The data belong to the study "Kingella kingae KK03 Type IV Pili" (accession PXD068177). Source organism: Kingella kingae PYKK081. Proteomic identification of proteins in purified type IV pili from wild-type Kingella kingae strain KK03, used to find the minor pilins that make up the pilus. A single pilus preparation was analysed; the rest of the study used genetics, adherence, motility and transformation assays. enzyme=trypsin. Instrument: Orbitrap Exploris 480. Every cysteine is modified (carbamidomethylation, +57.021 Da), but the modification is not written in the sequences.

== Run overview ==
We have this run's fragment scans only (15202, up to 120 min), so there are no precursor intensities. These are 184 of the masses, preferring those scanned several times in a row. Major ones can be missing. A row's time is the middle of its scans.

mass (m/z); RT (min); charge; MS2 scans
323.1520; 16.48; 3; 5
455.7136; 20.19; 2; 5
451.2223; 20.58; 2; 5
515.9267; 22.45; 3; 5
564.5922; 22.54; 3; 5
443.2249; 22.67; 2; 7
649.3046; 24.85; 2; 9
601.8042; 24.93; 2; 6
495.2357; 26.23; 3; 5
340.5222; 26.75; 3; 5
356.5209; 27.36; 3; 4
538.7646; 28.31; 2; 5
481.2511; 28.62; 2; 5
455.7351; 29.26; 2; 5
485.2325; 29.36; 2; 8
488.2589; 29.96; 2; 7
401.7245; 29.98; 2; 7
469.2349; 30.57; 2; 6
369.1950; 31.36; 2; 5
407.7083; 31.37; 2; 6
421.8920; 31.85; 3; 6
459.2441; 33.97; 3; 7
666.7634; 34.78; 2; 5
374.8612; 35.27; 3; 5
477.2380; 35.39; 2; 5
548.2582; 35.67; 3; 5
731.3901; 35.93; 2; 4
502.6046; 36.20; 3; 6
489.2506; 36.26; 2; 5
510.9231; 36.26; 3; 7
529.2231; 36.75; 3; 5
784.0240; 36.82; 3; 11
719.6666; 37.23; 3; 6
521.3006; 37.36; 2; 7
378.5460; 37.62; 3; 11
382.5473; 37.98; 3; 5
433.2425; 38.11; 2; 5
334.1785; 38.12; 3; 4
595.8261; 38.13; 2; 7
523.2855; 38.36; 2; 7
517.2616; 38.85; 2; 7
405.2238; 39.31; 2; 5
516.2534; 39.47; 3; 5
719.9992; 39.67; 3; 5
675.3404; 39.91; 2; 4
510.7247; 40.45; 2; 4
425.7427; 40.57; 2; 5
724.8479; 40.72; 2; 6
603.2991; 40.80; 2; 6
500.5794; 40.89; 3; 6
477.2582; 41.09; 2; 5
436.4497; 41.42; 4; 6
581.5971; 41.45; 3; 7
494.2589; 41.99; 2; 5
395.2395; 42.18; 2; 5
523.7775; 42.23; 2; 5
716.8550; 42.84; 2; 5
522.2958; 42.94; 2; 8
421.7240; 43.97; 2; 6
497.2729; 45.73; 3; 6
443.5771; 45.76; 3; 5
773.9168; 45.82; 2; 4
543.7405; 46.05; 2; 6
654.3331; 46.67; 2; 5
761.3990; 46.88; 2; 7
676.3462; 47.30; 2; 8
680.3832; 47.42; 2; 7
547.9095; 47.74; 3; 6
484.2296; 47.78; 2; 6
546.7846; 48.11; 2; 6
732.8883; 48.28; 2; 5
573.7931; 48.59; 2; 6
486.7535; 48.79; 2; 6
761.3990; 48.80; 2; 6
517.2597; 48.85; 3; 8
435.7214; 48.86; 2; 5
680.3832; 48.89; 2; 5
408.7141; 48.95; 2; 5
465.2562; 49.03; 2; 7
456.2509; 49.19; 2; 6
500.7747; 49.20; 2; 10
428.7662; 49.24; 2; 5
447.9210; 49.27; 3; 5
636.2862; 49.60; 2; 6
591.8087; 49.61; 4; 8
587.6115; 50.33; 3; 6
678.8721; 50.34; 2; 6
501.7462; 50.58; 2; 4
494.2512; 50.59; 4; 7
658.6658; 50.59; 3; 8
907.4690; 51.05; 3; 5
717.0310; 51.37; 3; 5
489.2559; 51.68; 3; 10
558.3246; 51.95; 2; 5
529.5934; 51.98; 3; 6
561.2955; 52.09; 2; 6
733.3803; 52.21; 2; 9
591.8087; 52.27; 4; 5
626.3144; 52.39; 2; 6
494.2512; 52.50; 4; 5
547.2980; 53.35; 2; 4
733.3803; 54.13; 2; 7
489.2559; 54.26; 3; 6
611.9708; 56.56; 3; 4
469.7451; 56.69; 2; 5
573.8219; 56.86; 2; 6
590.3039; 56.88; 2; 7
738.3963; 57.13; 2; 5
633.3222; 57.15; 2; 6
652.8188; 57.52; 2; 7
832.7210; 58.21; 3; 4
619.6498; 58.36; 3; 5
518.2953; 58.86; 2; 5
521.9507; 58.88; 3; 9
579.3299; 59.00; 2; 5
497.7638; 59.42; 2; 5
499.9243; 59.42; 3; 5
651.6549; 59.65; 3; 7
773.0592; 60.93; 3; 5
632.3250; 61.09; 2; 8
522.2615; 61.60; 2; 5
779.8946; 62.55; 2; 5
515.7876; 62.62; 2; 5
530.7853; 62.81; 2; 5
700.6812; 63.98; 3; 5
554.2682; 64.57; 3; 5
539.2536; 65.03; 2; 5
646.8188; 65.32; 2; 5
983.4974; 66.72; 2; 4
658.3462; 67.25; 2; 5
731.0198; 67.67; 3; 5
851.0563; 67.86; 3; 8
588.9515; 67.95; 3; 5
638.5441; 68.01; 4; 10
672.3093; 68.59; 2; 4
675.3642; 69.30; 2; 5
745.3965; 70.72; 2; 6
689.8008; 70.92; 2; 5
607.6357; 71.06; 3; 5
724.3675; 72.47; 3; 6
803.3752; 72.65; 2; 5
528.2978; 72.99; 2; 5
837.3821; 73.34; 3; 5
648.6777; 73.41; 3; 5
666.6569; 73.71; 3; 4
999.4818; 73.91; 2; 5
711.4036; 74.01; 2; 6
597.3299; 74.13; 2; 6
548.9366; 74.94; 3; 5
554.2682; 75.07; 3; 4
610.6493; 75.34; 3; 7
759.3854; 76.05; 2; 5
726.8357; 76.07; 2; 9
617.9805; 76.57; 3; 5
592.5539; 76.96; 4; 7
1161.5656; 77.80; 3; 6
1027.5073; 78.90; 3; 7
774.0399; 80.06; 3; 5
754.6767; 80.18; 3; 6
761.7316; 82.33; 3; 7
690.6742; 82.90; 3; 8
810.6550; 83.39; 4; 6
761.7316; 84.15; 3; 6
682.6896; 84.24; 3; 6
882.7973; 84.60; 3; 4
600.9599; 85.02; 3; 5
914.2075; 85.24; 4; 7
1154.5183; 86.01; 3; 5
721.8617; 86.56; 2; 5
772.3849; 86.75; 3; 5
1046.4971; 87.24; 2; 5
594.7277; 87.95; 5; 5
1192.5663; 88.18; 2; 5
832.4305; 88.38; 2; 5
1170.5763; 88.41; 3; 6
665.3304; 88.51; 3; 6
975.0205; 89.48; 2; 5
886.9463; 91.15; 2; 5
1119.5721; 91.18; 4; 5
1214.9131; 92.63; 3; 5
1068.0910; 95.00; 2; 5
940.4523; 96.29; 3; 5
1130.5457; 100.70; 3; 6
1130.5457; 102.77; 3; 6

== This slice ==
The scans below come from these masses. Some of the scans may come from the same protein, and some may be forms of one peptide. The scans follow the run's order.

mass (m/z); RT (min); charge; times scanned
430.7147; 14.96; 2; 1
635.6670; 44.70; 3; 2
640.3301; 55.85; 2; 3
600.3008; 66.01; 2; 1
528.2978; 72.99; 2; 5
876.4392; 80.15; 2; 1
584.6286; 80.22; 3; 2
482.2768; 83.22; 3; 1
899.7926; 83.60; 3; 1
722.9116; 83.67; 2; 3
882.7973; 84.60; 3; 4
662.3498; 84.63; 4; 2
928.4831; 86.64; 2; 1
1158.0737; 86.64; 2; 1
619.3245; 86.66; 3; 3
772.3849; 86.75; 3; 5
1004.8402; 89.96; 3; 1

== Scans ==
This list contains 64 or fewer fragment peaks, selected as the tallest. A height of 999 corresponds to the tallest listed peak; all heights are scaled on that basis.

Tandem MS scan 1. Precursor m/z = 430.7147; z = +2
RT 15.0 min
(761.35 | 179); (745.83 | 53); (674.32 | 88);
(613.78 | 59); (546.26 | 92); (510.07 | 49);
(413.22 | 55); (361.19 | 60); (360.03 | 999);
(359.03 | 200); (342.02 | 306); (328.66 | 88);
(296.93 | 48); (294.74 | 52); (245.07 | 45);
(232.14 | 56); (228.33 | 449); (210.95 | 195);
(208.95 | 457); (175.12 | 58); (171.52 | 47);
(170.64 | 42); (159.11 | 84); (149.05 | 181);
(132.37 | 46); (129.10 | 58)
Leading candidate: VSQNAEGR (confidence 0.99)
From: PilC2 (pilC2, B6SE68)
Fragment ions:
  159.11 a2
  175.12 y1
  232.14 y2
  328.66 y6-18^2+
  361.19 y3
  546.26 y5
  674.32 y6
  761.35 y7

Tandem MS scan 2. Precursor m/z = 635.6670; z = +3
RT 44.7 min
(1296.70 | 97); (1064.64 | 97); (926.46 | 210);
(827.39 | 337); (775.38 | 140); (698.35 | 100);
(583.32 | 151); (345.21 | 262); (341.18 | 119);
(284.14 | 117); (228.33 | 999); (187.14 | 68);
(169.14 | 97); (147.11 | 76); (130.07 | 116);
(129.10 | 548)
Leading candidate: LNKPVGSPWVEDTHPTK (confidence 0.90)
From: PilC2 (pilC2, B6SE68)
Fragment ions:
  129.10 y1-18
  147.11 y1
  341.18 int PVGS
  345.21 y3
  583.32 y5
  698.35 y6
  775.38 y14^2+
  827.39 y7
  926.46 y8

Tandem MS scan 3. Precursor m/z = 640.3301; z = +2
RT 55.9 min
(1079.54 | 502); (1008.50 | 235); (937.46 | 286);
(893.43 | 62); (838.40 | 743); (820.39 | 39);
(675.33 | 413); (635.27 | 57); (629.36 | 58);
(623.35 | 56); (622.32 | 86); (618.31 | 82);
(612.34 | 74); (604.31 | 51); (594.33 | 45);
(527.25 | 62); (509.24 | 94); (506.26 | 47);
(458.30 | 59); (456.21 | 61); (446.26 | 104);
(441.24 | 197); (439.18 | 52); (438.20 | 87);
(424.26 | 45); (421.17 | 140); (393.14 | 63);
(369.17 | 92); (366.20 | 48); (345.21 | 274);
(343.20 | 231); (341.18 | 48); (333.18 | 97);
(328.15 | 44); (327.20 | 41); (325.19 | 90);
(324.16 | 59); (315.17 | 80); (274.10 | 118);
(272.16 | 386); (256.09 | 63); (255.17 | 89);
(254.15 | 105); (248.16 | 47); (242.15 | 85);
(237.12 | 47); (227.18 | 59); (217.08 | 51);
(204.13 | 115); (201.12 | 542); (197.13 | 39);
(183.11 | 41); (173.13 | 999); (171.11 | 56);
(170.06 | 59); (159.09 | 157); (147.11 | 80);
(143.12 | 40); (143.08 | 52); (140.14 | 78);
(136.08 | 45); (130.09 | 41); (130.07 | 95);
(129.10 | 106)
Leading candidate: TVAAVYGGDLEGK (confidence 0.99)
From: PilC2 (pilC2, B6SE68)
Fragment ions:
  129.10 y1-18
  130.09 y1-17
  136.08 imm(Y)
  143.08 int AA
  143.12 int VA-28
  147.11 y1
  171.11 int VA
  173.13 a2
  183.11 b2-18
  201.12 b2
  204.13 y2
  242.15 int VAA
  254.15 b3-18
  272.16 b3
  315.17 y3-18
  325.19 b4-18
  333.18 y3
  343.20 b4
  424.26 b5-18
  446.26 y4
  618.31 y6
  675.33 y7
  820.39 y8-18
  838.40 y8
  937.46 y9
  1008.50 y10
  1079.54 y11

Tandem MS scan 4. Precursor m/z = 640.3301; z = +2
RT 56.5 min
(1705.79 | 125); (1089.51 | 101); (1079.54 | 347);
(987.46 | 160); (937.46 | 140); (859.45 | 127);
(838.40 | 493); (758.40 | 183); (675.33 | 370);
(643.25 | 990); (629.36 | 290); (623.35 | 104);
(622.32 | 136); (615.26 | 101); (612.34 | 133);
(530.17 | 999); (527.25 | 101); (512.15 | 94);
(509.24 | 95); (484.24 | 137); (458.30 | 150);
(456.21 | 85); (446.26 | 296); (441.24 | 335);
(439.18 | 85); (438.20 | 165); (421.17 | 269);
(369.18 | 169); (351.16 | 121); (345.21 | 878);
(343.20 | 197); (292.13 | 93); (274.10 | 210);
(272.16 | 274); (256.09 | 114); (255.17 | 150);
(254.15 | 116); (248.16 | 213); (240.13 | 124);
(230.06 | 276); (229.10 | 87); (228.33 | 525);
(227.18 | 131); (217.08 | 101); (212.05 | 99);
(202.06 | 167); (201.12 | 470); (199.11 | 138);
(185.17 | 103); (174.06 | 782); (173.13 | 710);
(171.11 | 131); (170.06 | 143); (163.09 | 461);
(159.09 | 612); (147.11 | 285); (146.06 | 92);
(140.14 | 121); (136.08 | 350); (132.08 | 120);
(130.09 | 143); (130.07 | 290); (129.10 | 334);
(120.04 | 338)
The same precursor as scan 3. Recurring here: that scan's b3, b4, y1, y4, y7, y8, y9 and y11.
Leading candidate: TVAAVYGGDLEGK (confidence 0.99)
From: PilC2 (pilC2, B6SE68)
Fragment ions:
  129.10 y1-18
  130.09 y1-17
  136.08 imm(Y)
  147.11 y1
  173.13 a2
  201.12 b2
  254.15 b3-18
  272.16 b3
  343.20 b4
  446.26 y4
  675.33 y7
  838.40 y8
  937.46 y9
  1079.54 y11

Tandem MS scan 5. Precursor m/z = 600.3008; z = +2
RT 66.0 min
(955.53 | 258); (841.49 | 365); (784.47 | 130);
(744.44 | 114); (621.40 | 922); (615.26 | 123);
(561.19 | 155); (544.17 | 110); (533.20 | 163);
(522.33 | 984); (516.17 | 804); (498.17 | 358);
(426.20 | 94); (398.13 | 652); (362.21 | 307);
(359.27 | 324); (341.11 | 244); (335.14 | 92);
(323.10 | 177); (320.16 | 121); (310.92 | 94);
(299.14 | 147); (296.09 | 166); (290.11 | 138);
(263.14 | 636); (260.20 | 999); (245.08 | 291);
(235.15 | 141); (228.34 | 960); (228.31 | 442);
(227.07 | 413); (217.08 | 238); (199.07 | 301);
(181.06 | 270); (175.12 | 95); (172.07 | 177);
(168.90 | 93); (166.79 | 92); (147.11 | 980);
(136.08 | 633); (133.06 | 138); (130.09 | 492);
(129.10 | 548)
Leading candidate: EDNGYVYVLK (confidence 0.99)
From: PilC2 (pilC2, B6SE68)
Fragment ions:
  129.10 y1-18
  130.09 y1-17
  136.08 imm(Y)
  147.11 y1
  172.07 int NG
  217.08 a2
  227.07 b2-18
  235.15 int YV-28
  245.08 b2
  260.20 y2
  263.14 int YV
  320.16 int GYV
  335.14 int NGY
  341.11 b3-18
  359.27 y3
  362.21 int VYV
  398.13 b4-18
  426.20 int YVY
  522.33 y4
  561.19 b5-18
  621.40 y5
  784.47 y6
  841.49 y7
  955.53 y8

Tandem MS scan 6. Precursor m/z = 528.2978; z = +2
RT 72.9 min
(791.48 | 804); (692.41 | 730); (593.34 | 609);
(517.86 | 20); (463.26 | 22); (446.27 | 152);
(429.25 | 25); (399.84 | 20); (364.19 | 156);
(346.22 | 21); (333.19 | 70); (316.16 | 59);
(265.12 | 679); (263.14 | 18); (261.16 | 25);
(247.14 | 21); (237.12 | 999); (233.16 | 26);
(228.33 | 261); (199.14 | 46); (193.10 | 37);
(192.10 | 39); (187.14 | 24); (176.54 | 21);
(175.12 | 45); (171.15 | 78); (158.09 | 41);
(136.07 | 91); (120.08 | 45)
Leading candidate: TYVVFITGR (confidence 0.99)
From: PilC2 (pilC2, B6SE68)
Fragment ions:
  120.08 imm(F)
  136.07 imm(Y)
  158.09 y1-17
  171.15 int VV-28
  175.12 y1
  199.14 int VV
  233.16 int FI-28
  237.12 a2
  247.14 int VF
  261.16 int FI
  263.14 int YV
  265.12 b2
  316.16 y3-17
  333.19 y3
  346.22 int VVF
  364.19 b3
  429.25 y4-17
  446.27 y4
  593.34 y5
  692.41 y6
  791.48 y7

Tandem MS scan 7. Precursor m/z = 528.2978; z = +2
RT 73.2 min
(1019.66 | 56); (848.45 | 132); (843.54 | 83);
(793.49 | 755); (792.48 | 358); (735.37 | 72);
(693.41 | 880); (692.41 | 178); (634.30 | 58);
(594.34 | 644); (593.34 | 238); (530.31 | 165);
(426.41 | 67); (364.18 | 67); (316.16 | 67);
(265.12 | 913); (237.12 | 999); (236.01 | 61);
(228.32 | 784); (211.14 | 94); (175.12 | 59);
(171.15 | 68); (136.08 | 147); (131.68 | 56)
The same precursor as scan 6 and at about the same time. Shared peaks include scan 6's b2, y1, y5 and y6.
Leading candidate: TYVVFITGR (confidence 0.99)
From: PilC2 (pilC2, B6SE68)
Fragment ions:
  136.08 imm(Y)
  175.12 y1
  237.12 a2
  265.12 b2
  316.16 y3-17
  593.34 y5
  692.41 y6

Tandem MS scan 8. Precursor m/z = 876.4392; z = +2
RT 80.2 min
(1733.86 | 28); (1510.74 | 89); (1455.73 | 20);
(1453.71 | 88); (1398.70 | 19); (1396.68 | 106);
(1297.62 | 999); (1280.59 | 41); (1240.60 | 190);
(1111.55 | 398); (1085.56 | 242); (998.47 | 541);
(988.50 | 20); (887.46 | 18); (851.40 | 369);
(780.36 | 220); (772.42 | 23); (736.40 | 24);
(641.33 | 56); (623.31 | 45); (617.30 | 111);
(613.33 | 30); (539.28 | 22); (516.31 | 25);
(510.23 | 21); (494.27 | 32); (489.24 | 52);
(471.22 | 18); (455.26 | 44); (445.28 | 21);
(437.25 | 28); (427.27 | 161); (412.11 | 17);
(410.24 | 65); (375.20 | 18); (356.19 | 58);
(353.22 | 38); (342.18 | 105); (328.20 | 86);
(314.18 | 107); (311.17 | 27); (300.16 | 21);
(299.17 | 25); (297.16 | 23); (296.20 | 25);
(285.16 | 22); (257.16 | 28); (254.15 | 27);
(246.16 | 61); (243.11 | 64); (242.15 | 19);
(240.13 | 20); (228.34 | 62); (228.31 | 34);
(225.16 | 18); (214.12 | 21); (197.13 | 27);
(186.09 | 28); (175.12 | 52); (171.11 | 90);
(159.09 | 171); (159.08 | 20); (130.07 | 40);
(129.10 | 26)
Leading candidate: LGAGGVGELFAYQNEAR (confidence 0.99)
From: PilC2 (pilC2, B6SE68)
Fragment ions:
  171.11 b2
  175.12 y1
  186.09 int GAG
  214.12 int GGV
  242.15 b3
  243.11 int QN
  246.16 y2
  285.16 int AGGV
  299.17 b4
  328.20 a5
  356.19 b5
  375.20 y3
  427.27 a6
  437.25 b6-18
  455.26 b6
  489.24 y4
  494.27 b7-18
  510.23 int FAYQ
  613.33 a8
  617.30 y5
  623.31 b8-18
  641.33 b8
  736.40 b9-18
  780.36 y6
  851.40 y7
  998.47 y8
  1111.55 y9
  1240.60 y10
  1280.59 y11-17
  1297.62 y11
  1396.68 y12
  1453.71 y13
  1510.74 y14

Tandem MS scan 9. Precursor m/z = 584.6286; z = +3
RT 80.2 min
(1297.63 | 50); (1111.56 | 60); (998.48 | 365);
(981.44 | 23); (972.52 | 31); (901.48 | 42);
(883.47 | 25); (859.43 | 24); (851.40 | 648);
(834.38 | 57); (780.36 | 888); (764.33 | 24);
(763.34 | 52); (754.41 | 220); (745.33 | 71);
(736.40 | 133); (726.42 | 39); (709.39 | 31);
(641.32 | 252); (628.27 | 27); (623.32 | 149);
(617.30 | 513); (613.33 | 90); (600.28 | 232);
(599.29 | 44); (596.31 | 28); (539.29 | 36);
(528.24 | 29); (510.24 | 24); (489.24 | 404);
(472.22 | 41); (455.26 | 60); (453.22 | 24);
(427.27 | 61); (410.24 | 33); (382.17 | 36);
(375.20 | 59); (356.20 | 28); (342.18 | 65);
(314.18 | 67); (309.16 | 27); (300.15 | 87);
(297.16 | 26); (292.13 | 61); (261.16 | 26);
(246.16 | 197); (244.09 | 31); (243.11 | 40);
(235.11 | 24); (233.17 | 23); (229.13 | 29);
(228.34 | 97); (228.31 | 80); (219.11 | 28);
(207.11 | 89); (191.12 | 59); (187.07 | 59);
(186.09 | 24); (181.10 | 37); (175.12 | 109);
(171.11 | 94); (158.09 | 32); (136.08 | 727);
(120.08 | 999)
The same neutral mass as scan 8, at another charge and at about the same time. The peaks in common include that scan's y3, y4, y5, y6, y7, y8, y9 and y11.
Leading candidate: LGAGGVGELFAYQNEAR (confidence 0.99)
From: PilC2 (pilC2, B6SE68)
Fragment ions:
  120.08 imm(F)
  136.08 imm(Y)
  158.09 y1-17
  171.11 b2
  175.12 y1
  186.09 int GAG
  187.07 int GE
  191.12 int FA-28
  207.11 int AY-28
  219.11 int FA
  229.13 y2-17
  233.17 int LF-28
  235.11 int AY
  243.11 int QN
  244.09 int NE
  246.16 y2
  261.16 int LF
  292.13 int YQ
  300.15 y5-18^2+
  309.16 y5^2+
  356.20 b5
  375.20 y3
  382.17 y6-17^2+
  427.27 a6
  455.26 b6
  472.22 y4-17
  489.24 y4
  510.24 int FAYQ
  599.29 y5-18
  600.28 y5-17
  613.33 a8
  617.30 y5
  623.32 b8-18
  641.32 b8
  726.42 a9
  736.40 b9-18
  754.41 b9
  763.34 y6-17
  780.36 y6
  834.38 y7-17
  851.40 y7
  883.47 b10-18
  901.48 b10
  972.52 b11
  981.44 y8-17
  998.48 y8
  1111.56 y9
  1297.63 y11

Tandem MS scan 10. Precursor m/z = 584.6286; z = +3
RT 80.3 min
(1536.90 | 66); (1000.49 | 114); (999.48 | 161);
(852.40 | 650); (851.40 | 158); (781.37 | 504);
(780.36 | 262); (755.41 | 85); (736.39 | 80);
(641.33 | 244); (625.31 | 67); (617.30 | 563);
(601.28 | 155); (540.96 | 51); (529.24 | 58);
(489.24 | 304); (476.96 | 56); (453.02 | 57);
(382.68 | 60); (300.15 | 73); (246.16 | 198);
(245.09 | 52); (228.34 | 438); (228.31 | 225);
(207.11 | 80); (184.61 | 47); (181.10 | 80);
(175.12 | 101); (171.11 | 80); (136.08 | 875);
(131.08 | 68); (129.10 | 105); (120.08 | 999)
Same precursor as scan 9 and at about the same time. The peaks in common include scan 9's b2, b8, y1, y2, y4, y5, y6 and y7.
Leading candidate: LGAGGVGELFAYQNEAR (confidence 0.99)
From: PilC2 (pilC2, B6SE68)
Fragment ions:
  120.08 imm(F)
  136.08 imm(Y)
  171.11 b2
  175.12 y1
  246.16 y2
  300.15 y5-18^2+
  489.24 y4
  617.30 y5
  641.33 b8
  736.39 b9-18
  780.36 y6
  851.40 y7

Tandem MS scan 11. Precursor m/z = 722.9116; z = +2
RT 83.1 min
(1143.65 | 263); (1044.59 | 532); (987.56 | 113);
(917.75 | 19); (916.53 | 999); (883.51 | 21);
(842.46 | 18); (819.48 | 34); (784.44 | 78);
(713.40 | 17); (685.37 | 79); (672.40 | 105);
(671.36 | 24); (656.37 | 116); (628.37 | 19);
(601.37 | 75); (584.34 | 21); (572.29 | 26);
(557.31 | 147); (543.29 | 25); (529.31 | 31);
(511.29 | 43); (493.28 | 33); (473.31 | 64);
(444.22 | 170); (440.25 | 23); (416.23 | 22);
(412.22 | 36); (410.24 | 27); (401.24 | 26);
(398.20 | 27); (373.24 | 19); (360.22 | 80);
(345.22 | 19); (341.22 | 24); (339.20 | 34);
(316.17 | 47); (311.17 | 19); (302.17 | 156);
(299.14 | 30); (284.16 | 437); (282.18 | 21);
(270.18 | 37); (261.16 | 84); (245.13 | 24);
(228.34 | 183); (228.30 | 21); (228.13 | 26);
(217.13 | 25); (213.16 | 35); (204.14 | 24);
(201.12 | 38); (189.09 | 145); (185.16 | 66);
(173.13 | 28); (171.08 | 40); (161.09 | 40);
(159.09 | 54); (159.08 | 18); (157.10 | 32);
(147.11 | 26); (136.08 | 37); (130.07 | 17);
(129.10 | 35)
Leading candidate: TSIVGAPFAQIVGGK (confidence 0.99)
From: PilC2 (pilC2, B6SE68)
Fragment ions:
  129.10 y1-18
  147.11 y1
  157.10 int VG
  161.09 a2
  171.08 b2-18
  173.13 int SI-28
  185.16 int IV-28
  189.09 b2
  201.12 int SI
  204.14 y2
  213.16 int IV
  217.13 int PF-28
  228.13 int VGA
  245.13 int PF
  261.16 y3
  270.18 int IVG
  284.16 b3-18
  302.17 b3
  316.17 int APF
  341.22 int QIV
  360.22 y4
  373.24 a4
  401.24 b4
  410.24 y8^2+
  440.25 b5-18
  444.22 int PFAQ
  473.31 y5
  511.29 b6-18
  557.31 int PFAQI
  584.34 y6-17
  601.37 y6
  656.37 int PFAQIV
  672.40 y7
  819.48 y8
  916.53 y9
  987.56 y10
  1044.59 y11
  1143.65 y12

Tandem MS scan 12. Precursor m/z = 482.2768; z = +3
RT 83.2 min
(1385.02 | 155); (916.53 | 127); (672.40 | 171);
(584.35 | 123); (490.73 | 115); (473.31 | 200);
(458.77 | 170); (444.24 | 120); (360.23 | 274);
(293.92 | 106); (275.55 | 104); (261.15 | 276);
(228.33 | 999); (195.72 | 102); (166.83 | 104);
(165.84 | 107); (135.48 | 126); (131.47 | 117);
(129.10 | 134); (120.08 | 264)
Same neutral mass as scan 11, in a different charge state and at about the same time. Shared peaks include that scan's y3, y4, y5, y7 and y9.
Leading candidate: TSIVGAPFAQIVGGK (confidence 0.90)
From: PilC2 (pilC2, B6SE68)
Fragment ions:
  120.08 imm(F)
  129.10 y1-18
  261.15 y3
  360.23 y4
  458.77 y9^2+
  473.31 y5
  672.40 y7
  916.53 y9

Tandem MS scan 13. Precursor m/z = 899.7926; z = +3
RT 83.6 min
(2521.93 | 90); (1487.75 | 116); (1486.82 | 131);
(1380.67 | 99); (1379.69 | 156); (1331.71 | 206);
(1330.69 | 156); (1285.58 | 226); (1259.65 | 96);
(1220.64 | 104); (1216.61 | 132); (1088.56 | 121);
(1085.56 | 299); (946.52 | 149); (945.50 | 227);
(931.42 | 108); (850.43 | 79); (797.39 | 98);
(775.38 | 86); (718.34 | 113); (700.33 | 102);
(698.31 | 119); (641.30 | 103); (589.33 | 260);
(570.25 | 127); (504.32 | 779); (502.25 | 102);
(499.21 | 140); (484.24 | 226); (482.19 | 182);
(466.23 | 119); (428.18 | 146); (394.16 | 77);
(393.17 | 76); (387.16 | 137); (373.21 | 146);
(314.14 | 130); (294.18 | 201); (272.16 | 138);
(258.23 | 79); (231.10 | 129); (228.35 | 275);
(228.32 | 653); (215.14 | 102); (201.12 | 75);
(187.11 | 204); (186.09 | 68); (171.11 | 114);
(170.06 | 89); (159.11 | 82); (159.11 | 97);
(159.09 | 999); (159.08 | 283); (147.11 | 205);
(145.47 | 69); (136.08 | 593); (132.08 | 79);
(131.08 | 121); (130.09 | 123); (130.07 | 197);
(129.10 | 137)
Leading candidate: VSQNAEGRFVAGYVDSANNTLPIFK (confidence 0.90)
From: PilC2 (pilC2, B6SE68)
Fragment ions:
  129.10 y1-18
  130.09 y1-17
  136.08 imm(Y)
  147.11 y1
  159.11 a2
  187.11 b2
  294.18 y2
  387.16 int SANN
  504.32 y4
  797.39 b15^2+
  1088.56 b10
  1216.61 b12
  1379.69 b13

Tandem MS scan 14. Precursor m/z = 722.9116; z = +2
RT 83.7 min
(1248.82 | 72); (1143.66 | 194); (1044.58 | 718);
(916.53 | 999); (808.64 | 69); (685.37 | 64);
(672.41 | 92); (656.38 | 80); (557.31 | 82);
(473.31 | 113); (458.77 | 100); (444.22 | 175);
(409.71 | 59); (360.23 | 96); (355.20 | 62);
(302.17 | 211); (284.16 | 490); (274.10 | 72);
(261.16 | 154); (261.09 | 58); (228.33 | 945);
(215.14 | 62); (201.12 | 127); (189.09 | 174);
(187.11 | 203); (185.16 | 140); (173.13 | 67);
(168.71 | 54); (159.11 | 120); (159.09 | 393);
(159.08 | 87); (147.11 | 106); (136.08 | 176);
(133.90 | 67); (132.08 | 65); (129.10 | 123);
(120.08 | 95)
The same precursor as scan 11. Shared peaks include scan 11's y1, y3, y4, y5, y7, y9, y11 and y12.
Leading candidate: TSIVGAPFAQIVGGK (confidence 0.99)
From: PilC2 (pilC2, B6SE68)
Fragment ions:
  120.08 imm(F)
  129.10 y1-18
  147.11 y1
  173.13 int SI-28
  187.11 y2-17
  189.09 b2
  201.12 int SI
  261.16 y3
  284.16 b3-18
  302.17 b3
  360.23 y4
  444.22 int PFAQ
  458.77 y9^2+
  473.31 y5
  557.31 int PFAQI
  656.38 int PFAQIV
  672.41 y7
  916.53 y9
  1044.58 y11
  1143.66 y12

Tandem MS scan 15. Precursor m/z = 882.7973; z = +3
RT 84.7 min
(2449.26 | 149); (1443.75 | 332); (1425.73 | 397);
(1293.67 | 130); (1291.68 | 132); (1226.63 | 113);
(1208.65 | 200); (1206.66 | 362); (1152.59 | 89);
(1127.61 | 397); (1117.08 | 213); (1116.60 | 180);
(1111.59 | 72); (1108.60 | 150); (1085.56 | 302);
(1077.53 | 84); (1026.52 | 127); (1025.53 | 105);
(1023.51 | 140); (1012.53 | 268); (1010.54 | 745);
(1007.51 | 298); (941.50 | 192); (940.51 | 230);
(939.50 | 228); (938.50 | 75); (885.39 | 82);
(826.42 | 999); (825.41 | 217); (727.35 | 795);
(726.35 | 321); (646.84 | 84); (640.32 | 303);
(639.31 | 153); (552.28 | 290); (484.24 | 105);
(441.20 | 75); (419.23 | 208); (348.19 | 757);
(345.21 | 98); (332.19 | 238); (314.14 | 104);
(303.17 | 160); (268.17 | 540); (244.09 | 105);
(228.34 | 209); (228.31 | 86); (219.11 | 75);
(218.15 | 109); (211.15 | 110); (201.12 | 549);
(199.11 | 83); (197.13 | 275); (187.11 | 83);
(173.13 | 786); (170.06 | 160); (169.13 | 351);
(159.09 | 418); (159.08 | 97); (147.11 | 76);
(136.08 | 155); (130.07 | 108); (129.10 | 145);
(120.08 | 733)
Leading candidate: SLFAPIITHDSTGTPVAIVSSGYNAK (confidence 0.90)
From: PilC2 (pilC2, B6SE68)
Fragment ions:
  120.08 imm(F)
  129.10 y1-18
  136.08 imm(Y)
  147.11 y1
  173.13 a2
  201.12 b2
  218.15 y2
  268.17 int PVA
  332.19 y3
  348.19 b3
  419.23 b4
  552.28 y5
  639.31 y6
  726.35 y7
  825.41 y8
  938.50 y9
  1108.60 y11

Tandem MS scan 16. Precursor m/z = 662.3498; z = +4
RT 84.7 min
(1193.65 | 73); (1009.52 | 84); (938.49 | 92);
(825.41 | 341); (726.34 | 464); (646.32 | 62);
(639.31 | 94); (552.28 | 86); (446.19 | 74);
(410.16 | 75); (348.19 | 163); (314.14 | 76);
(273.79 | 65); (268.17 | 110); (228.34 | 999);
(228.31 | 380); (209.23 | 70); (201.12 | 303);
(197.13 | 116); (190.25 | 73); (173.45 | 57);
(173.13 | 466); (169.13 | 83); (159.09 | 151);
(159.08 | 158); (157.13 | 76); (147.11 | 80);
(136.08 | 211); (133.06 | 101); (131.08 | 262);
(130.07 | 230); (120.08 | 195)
Same neutral mass as scan 15, at another charge and at about the same time. Recurring here: scan 15's b2, b3, y1, y5, y6, y7, y8 and y9.
Leading candidate: SLFAPIITHDSTGTPVAIVSSGYNAK (confidence 0.90)
From: PilC2 (pilC2, B6SE68)
Fragment ions:
  120.08 imm(F)
  131.08 int TG-28
  136.08 imm(Y)
  147.11 y1
  159.08 int TG
  169.13 int PV-28
  173.13 a2
  197.13 int PV
  201.12 b2
  268.17 int PVA
  348.19 b3
  552.28 y5
  639.31 y6
  726.34 y7
  825.41 y8
  938.49 y9
  1009.52 y10

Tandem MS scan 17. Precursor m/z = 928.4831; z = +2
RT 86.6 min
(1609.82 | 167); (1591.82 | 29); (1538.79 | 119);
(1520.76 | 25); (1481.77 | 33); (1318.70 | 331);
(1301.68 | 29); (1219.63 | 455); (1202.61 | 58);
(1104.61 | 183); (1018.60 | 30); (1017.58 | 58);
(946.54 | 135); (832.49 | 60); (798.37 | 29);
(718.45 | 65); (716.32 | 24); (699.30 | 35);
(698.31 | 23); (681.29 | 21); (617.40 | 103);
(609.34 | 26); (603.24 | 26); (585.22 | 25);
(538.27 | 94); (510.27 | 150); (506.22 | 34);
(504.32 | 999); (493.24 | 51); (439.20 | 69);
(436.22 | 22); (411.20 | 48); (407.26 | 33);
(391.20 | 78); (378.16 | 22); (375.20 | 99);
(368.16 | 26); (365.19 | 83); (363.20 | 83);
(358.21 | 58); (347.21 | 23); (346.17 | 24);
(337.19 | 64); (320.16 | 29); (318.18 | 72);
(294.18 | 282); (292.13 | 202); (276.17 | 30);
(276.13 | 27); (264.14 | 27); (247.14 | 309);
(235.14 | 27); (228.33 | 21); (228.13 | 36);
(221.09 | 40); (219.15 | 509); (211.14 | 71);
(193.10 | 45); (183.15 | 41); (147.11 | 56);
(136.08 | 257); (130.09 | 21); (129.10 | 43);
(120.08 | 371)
Against scan 13, the neutral mass is about 841.40 Da lighter. Shared peaks include that scan's y1, y2 and y4. Moved by the same mass: scan 13's b12 to 375.20 (b4 here).
Leading candidate: FVAGYVDSANNTLPIFK (confidence 0.99)
From: PilC2 (pilC2, B6SE68)
Fragment ions:
  120.08 imm(F)
  129.10 y1-18
  130.09 y1-17
  136.08 imm(Y)
  147.11 y1
  183.15 int LP-28
  193.10 int GY-28
  211.14 int LP
  219.15 a2
  221.09 int GY
  228.13 int VAG
  247.14 b2
  276.17 y2-18
  292.13 int AGY
  294.18 y2
  318.18 b3
  320.16 int GYV
  347.21 a4
  358.21 int PIF
  375.20 b4
  378.16 int YVD
  391.20 int VAGY
  407.26 y3
  504.32 y4
  510.27 a5
  538.27 b5
  617.40 y5
  718.45 y6
  832.49 y7
  946.54 y8
  1017.58 y9
  1104.61 y10
  1202.61 y11-17
  1219.63 y11
  1301.68 y12-17
  1318.70 y12
  1481.77 y13
  1520.76 y14-18
  1538.79 y14
  1591.82 y15-18
  1609.82 y15

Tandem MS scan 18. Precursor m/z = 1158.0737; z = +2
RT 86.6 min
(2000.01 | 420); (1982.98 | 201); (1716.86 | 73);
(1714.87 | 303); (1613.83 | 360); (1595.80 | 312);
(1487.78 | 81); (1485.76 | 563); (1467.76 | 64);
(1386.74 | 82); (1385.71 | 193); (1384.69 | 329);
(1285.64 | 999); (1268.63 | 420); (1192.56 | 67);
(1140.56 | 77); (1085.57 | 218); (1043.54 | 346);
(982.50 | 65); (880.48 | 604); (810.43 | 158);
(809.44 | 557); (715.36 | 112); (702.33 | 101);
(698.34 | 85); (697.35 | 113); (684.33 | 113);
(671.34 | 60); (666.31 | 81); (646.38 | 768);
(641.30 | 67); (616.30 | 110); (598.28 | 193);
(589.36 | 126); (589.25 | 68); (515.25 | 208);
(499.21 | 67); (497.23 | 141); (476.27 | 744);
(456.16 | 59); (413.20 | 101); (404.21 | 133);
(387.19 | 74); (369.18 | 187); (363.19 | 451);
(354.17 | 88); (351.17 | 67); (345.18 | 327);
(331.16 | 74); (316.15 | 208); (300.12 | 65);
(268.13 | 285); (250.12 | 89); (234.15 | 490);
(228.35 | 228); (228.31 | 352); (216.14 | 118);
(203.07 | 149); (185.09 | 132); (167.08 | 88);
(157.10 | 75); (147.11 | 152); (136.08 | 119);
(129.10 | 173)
Leading candidate: SDLPSTTQTVQNYAYGIIESK (confidence 0.99)
From: PilC2 (pilC2, B6SE68)
Fragment ions:
  129.10 y1-18
  136.08 imm(Y)
  147.11 y1
  157.10 int PS-28
  167.08 int PS-18
  185.09 int PS
  203.07 b2
  216.14 y2-18
  234.15 y2
  316.15 b3
  331.16 int TTQ
  345.18 y3-18
  363.19 y3
  387.19 int PSTT
  413.20 b4
  476.27 y4
  515.25 int PSTTQ
  589.36 y5
  616.30 int PSTTQT
  646.38 y6
  684.33 b7-18
  702.33 b7
  809.44 y7
  880.48 y8
  1043.54 y9
  1140.56 b11-18
  1268.63 y11-17
  1285.64 y11
  1467.76 y13-18
  1485.76 y13
  1595.80 y14-18
  1613.83 y14
  1714.87 y15
  1982.98 y18-17
  2000.01 y18

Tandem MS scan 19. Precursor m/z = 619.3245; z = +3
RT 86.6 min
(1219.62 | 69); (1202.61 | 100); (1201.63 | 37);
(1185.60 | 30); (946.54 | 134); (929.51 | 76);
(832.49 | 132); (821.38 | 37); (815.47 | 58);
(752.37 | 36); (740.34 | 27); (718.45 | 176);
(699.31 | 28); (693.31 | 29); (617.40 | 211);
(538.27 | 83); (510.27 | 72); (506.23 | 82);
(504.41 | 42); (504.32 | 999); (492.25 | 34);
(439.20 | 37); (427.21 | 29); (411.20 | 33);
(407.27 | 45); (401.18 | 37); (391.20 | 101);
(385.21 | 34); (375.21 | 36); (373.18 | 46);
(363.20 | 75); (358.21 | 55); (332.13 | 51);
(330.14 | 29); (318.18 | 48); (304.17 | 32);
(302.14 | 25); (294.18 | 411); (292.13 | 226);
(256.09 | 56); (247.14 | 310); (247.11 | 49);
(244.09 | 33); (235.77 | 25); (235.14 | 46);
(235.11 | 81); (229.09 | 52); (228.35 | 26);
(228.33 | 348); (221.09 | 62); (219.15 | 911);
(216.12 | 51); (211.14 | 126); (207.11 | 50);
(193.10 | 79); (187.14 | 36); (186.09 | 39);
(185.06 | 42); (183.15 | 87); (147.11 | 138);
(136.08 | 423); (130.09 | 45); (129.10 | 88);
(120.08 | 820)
The same neutral mass as scan 17, in a different charge state and at about the same time. Shared peaks include scan 17's y2, y3, y4, y5, y6, y7, y8 and y11.
Leading candidate: FVAGYVDSANNTLPIFK (confidence 0.99)
From: PilC2 (pilC2, B6SE68)
Fragment ions:
  120.08 imm(F)
  129.10 y1-18
  130.09 y1-17
  136.08 imm(Y)
  147.11 y1
  183.15 int LP-28
  186.09 int AN
  193.10 int GY-28
  211.14 int LP
  219.15 a2
  221.09 int GY
  229.09 int NN
  247.14 b2
  292.13 int AGY
  294.18 y2
  302.14 int VDS
  318.18 b3
  330.14 int NNT
  375.21 b4
  391.20 int VAGY
  407.27 y3
  504.32 y4
  510.27 a5
  538.27 b5
  617.40 y5
  718.45 y6
  752.37 b7
  815.47 y7-17
  821.38 b8-18
  832.49 y7
  929.51 y8-17
  946.54 y8
  1201.63 y11-18
  1202.61 y11-17
  1219.62 y11

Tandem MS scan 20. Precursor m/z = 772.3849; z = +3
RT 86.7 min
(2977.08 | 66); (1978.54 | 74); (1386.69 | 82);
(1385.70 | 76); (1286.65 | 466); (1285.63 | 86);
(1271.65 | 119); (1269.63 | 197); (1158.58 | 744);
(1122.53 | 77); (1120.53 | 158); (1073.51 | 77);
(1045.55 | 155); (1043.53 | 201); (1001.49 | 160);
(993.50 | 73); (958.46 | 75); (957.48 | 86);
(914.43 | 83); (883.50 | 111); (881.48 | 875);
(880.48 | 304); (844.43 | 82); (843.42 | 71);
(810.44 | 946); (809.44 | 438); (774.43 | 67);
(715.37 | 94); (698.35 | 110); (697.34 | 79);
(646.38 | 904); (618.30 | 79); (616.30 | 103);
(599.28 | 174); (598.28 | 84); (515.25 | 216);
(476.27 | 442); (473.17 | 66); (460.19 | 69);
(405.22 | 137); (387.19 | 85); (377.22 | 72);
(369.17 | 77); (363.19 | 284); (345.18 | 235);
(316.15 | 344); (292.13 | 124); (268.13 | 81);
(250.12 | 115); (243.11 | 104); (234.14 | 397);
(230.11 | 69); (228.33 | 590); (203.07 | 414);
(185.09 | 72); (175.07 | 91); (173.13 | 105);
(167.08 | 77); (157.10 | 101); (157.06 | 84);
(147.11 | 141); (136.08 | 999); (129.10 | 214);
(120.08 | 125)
The same neutral mass as scan 18, in a different charge state and at about the same time. Recurring here: that scan's y1, y2, y3, y4, y6, y7, y8 and y11.
Leading candidate: SDLPSTTQTVQNYAYGIIESK (confidence 0.98)
From: PilC2 (pilC2, B6SE68)
Fragment ions:
  129.10 y1-18
  136.08 imm(Y)
  147.11 y1
  157.10 int PS-28
  167.08 int PS-18
  175.07 a2
  185.09 int PS
  203.07 b2
  230.11 int TQ
  234.14 y2
  243.11 int QN
  292.13 int AYG
  316.15 b3
  345.18 y3-18
  363.19 y3
  387.19 int PSTT
  405.22 y7^2+
  476.27 y4
  515.25 int PSTTQ
  646.38 y6
  809.44 y7
  880.48 y8
  1285.63 y11

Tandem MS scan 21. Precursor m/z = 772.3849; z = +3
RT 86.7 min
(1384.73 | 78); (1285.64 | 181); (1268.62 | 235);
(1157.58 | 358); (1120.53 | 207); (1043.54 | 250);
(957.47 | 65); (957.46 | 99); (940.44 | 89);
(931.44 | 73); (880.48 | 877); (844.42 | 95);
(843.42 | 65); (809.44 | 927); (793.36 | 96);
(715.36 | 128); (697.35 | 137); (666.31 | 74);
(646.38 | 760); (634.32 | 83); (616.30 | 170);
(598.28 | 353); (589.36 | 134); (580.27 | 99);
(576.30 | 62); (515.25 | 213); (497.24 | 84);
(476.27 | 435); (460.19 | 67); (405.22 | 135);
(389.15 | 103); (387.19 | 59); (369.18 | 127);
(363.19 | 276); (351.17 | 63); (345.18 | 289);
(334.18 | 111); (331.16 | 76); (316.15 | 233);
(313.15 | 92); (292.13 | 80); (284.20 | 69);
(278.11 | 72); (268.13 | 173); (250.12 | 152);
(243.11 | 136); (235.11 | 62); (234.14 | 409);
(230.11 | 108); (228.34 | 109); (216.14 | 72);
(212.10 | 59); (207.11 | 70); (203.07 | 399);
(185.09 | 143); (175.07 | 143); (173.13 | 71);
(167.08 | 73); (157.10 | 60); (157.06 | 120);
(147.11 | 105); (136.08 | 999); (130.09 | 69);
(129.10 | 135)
The same precursor as scan 20 and at about the same time. The peaks in common include that scan's y1, y2, y3, y4, y6, y7, y8 and y11.
Leading candidate: SDLPSTTQTVQNYAYGIIESK (confidence 0.99)
From: PilC2 (pilC2, B6SE68)
Fragment ions:
  129.10 y1-18
  130.09 y1-17
  136.08 imm(Y)
  147.11 y1
  157.10 int PS-28
  167.08 int PS-18
  175.07 a2
  185.09 int PS
  203.07 b2
  207.11 int YA-28
  212.10 int TQ-18
  216.14 y2-18
  230.11 int TQ
  234.14 y2
  235.11 int YA
  243.11 int QN
  250.12 int NY-28
  278.11 int NY
  284.20 int GII
  292.13 int AYG
  313.15 int TTQ-18
  316.15 b3
  331.16 int TTQ
  334.18 int YGI
  345.18 y3-18
  363.19 y3
  405.22 int AYGI
  476.27 y4
  515.25 int PSTTQ
  589.36 y5
  634.32 y11-18^2+
  646.38 y6
  809.44 y7
  880.48 y8
  931.44 b9
  1043.54 y9
  1157.58 y10
  1268.62 y11-17
  1285.64 y11

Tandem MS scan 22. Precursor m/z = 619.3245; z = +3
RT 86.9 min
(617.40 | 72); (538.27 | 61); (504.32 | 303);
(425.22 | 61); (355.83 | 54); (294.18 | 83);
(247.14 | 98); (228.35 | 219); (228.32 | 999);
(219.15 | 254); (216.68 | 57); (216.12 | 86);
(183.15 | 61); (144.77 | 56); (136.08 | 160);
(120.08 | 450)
The same precursor as scan 19 and at about the same time. The peaks in common include scan 19's b2, b5, y2, y4 and y5.
Leading candidate: FVAGYVDSANNTLPIFK (confidence 0.90)
From: PilC2 (pilC2, B6SE68)
Fragment ions:
  120.08 imm(F)
  136.08 imm(Y)
  219.15 a2
  247.14 b2
  294.18 y2
  504.32 y4
  538.27 b5
  617.40 y5

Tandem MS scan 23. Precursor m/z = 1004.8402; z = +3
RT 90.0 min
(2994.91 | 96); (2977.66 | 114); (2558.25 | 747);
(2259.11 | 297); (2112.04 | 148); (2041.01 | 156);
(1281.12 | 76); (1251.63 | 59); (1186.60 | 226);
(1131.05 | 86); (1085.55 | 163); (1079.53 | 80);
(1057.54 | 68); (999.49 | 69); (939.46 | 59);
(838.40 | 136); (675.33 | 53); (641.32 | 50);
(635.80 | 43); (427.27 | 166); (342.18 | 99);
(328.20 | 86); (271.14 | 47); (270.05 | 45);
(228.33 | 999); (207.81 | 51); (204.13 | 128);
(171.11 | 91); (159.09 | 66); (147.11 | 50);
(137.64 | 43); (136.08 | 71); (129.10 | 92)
Relative to scan 9, the neutral mass is about 1260.63 Da heavier. Shared peaks include scan 9's b2. Moved by the same mass, divided by the ion's charge: scan 9's y5^2+ to 939.46 (y18^2+ here), y6 to 2041.01 (y19 here), y7 to 2112.04 (y20 here), y8 to 2259.11 (y21 here), y11 to 2558.25 (y24 here).
Leading candidate: LGAGGVGELFAYQNEARTVAAVYGGDLEGK (confidence 0.90)
From: PilC2 (pilC2, B6SE68)
Fragment ions:
  129.10 y1-18
  136.08 imm(Y)
  147.11 y1
  171.11 b2
  204.13 y2
  271.14 int GGVG
  675.33 y7
  838.40 y8
  939.46 y18^2+
  1079.53 y11
  1186.60 y22^2+
  2041.01 y19
  2112.04 y20
  2259.11 y21
  2558.25 y24

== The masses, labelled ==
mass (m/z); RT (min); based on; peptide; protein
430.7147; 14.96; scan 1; VSQNAEGR; pilC2
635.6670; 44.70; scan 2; LNKPVGSPWVEDTHPTK; pilC2
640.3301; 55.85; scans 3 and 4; TVAAVYGGDLEGK; pilC2
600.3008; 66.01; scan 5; EDNGYVYVLK; pilC2
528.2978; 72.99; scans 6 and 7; TYVVFITGR; pilC2
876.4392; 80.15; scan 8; LGAGGVGELFAYQNEAR; pilC2
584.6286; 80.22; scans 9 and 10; LGAGGVGELFAYQNEAR; pilC2
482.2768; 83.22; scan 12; TSIVGAPFAQIVGGK; pilC2
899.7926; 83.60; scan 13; VSQNAEGRFVAGYVDSANNTLPIFK; pilC2
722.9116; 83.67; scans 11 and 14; TSIVGAPFAQIVGGK; pilC2
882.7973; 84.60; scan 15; SLFAPIITHDSTGTPVAIVSSGYNAK; pilC2
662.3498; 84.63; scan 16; SLFAPIITHDSTGTPVAIVSSGYNAK; pilC2
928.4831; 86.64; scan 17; FVAGYVDSANNTLPIFK; pilC2
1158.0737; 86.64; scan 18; SDLPSTTQTVQNYAYGIIESK; pilC2
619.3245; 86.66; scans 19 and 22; FVAGYVDSANNTLPIFK; pilC2
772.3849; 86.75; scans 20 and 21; SDLPSTTQTVQNYAYGIIESK; pilC2
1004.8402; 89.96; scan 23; LGAGGVGELFAYQNEARTVAAVYGGDLEGK; pilC2

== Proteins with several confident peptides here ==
- Scans 1, 2, 3, 4, 5, 6, 7, 8, 9, 10, 11, 12, 13, 14, 15, 16, 17, 18, 19, 20, 21, 22 and 23: 12 peptides of PilC2 (pilC2, B6SE68). These scans cover residues 1138-1190, 1203-1232, 1236-1260, 1265-1288 and 1293-1313 of its 1502 residues.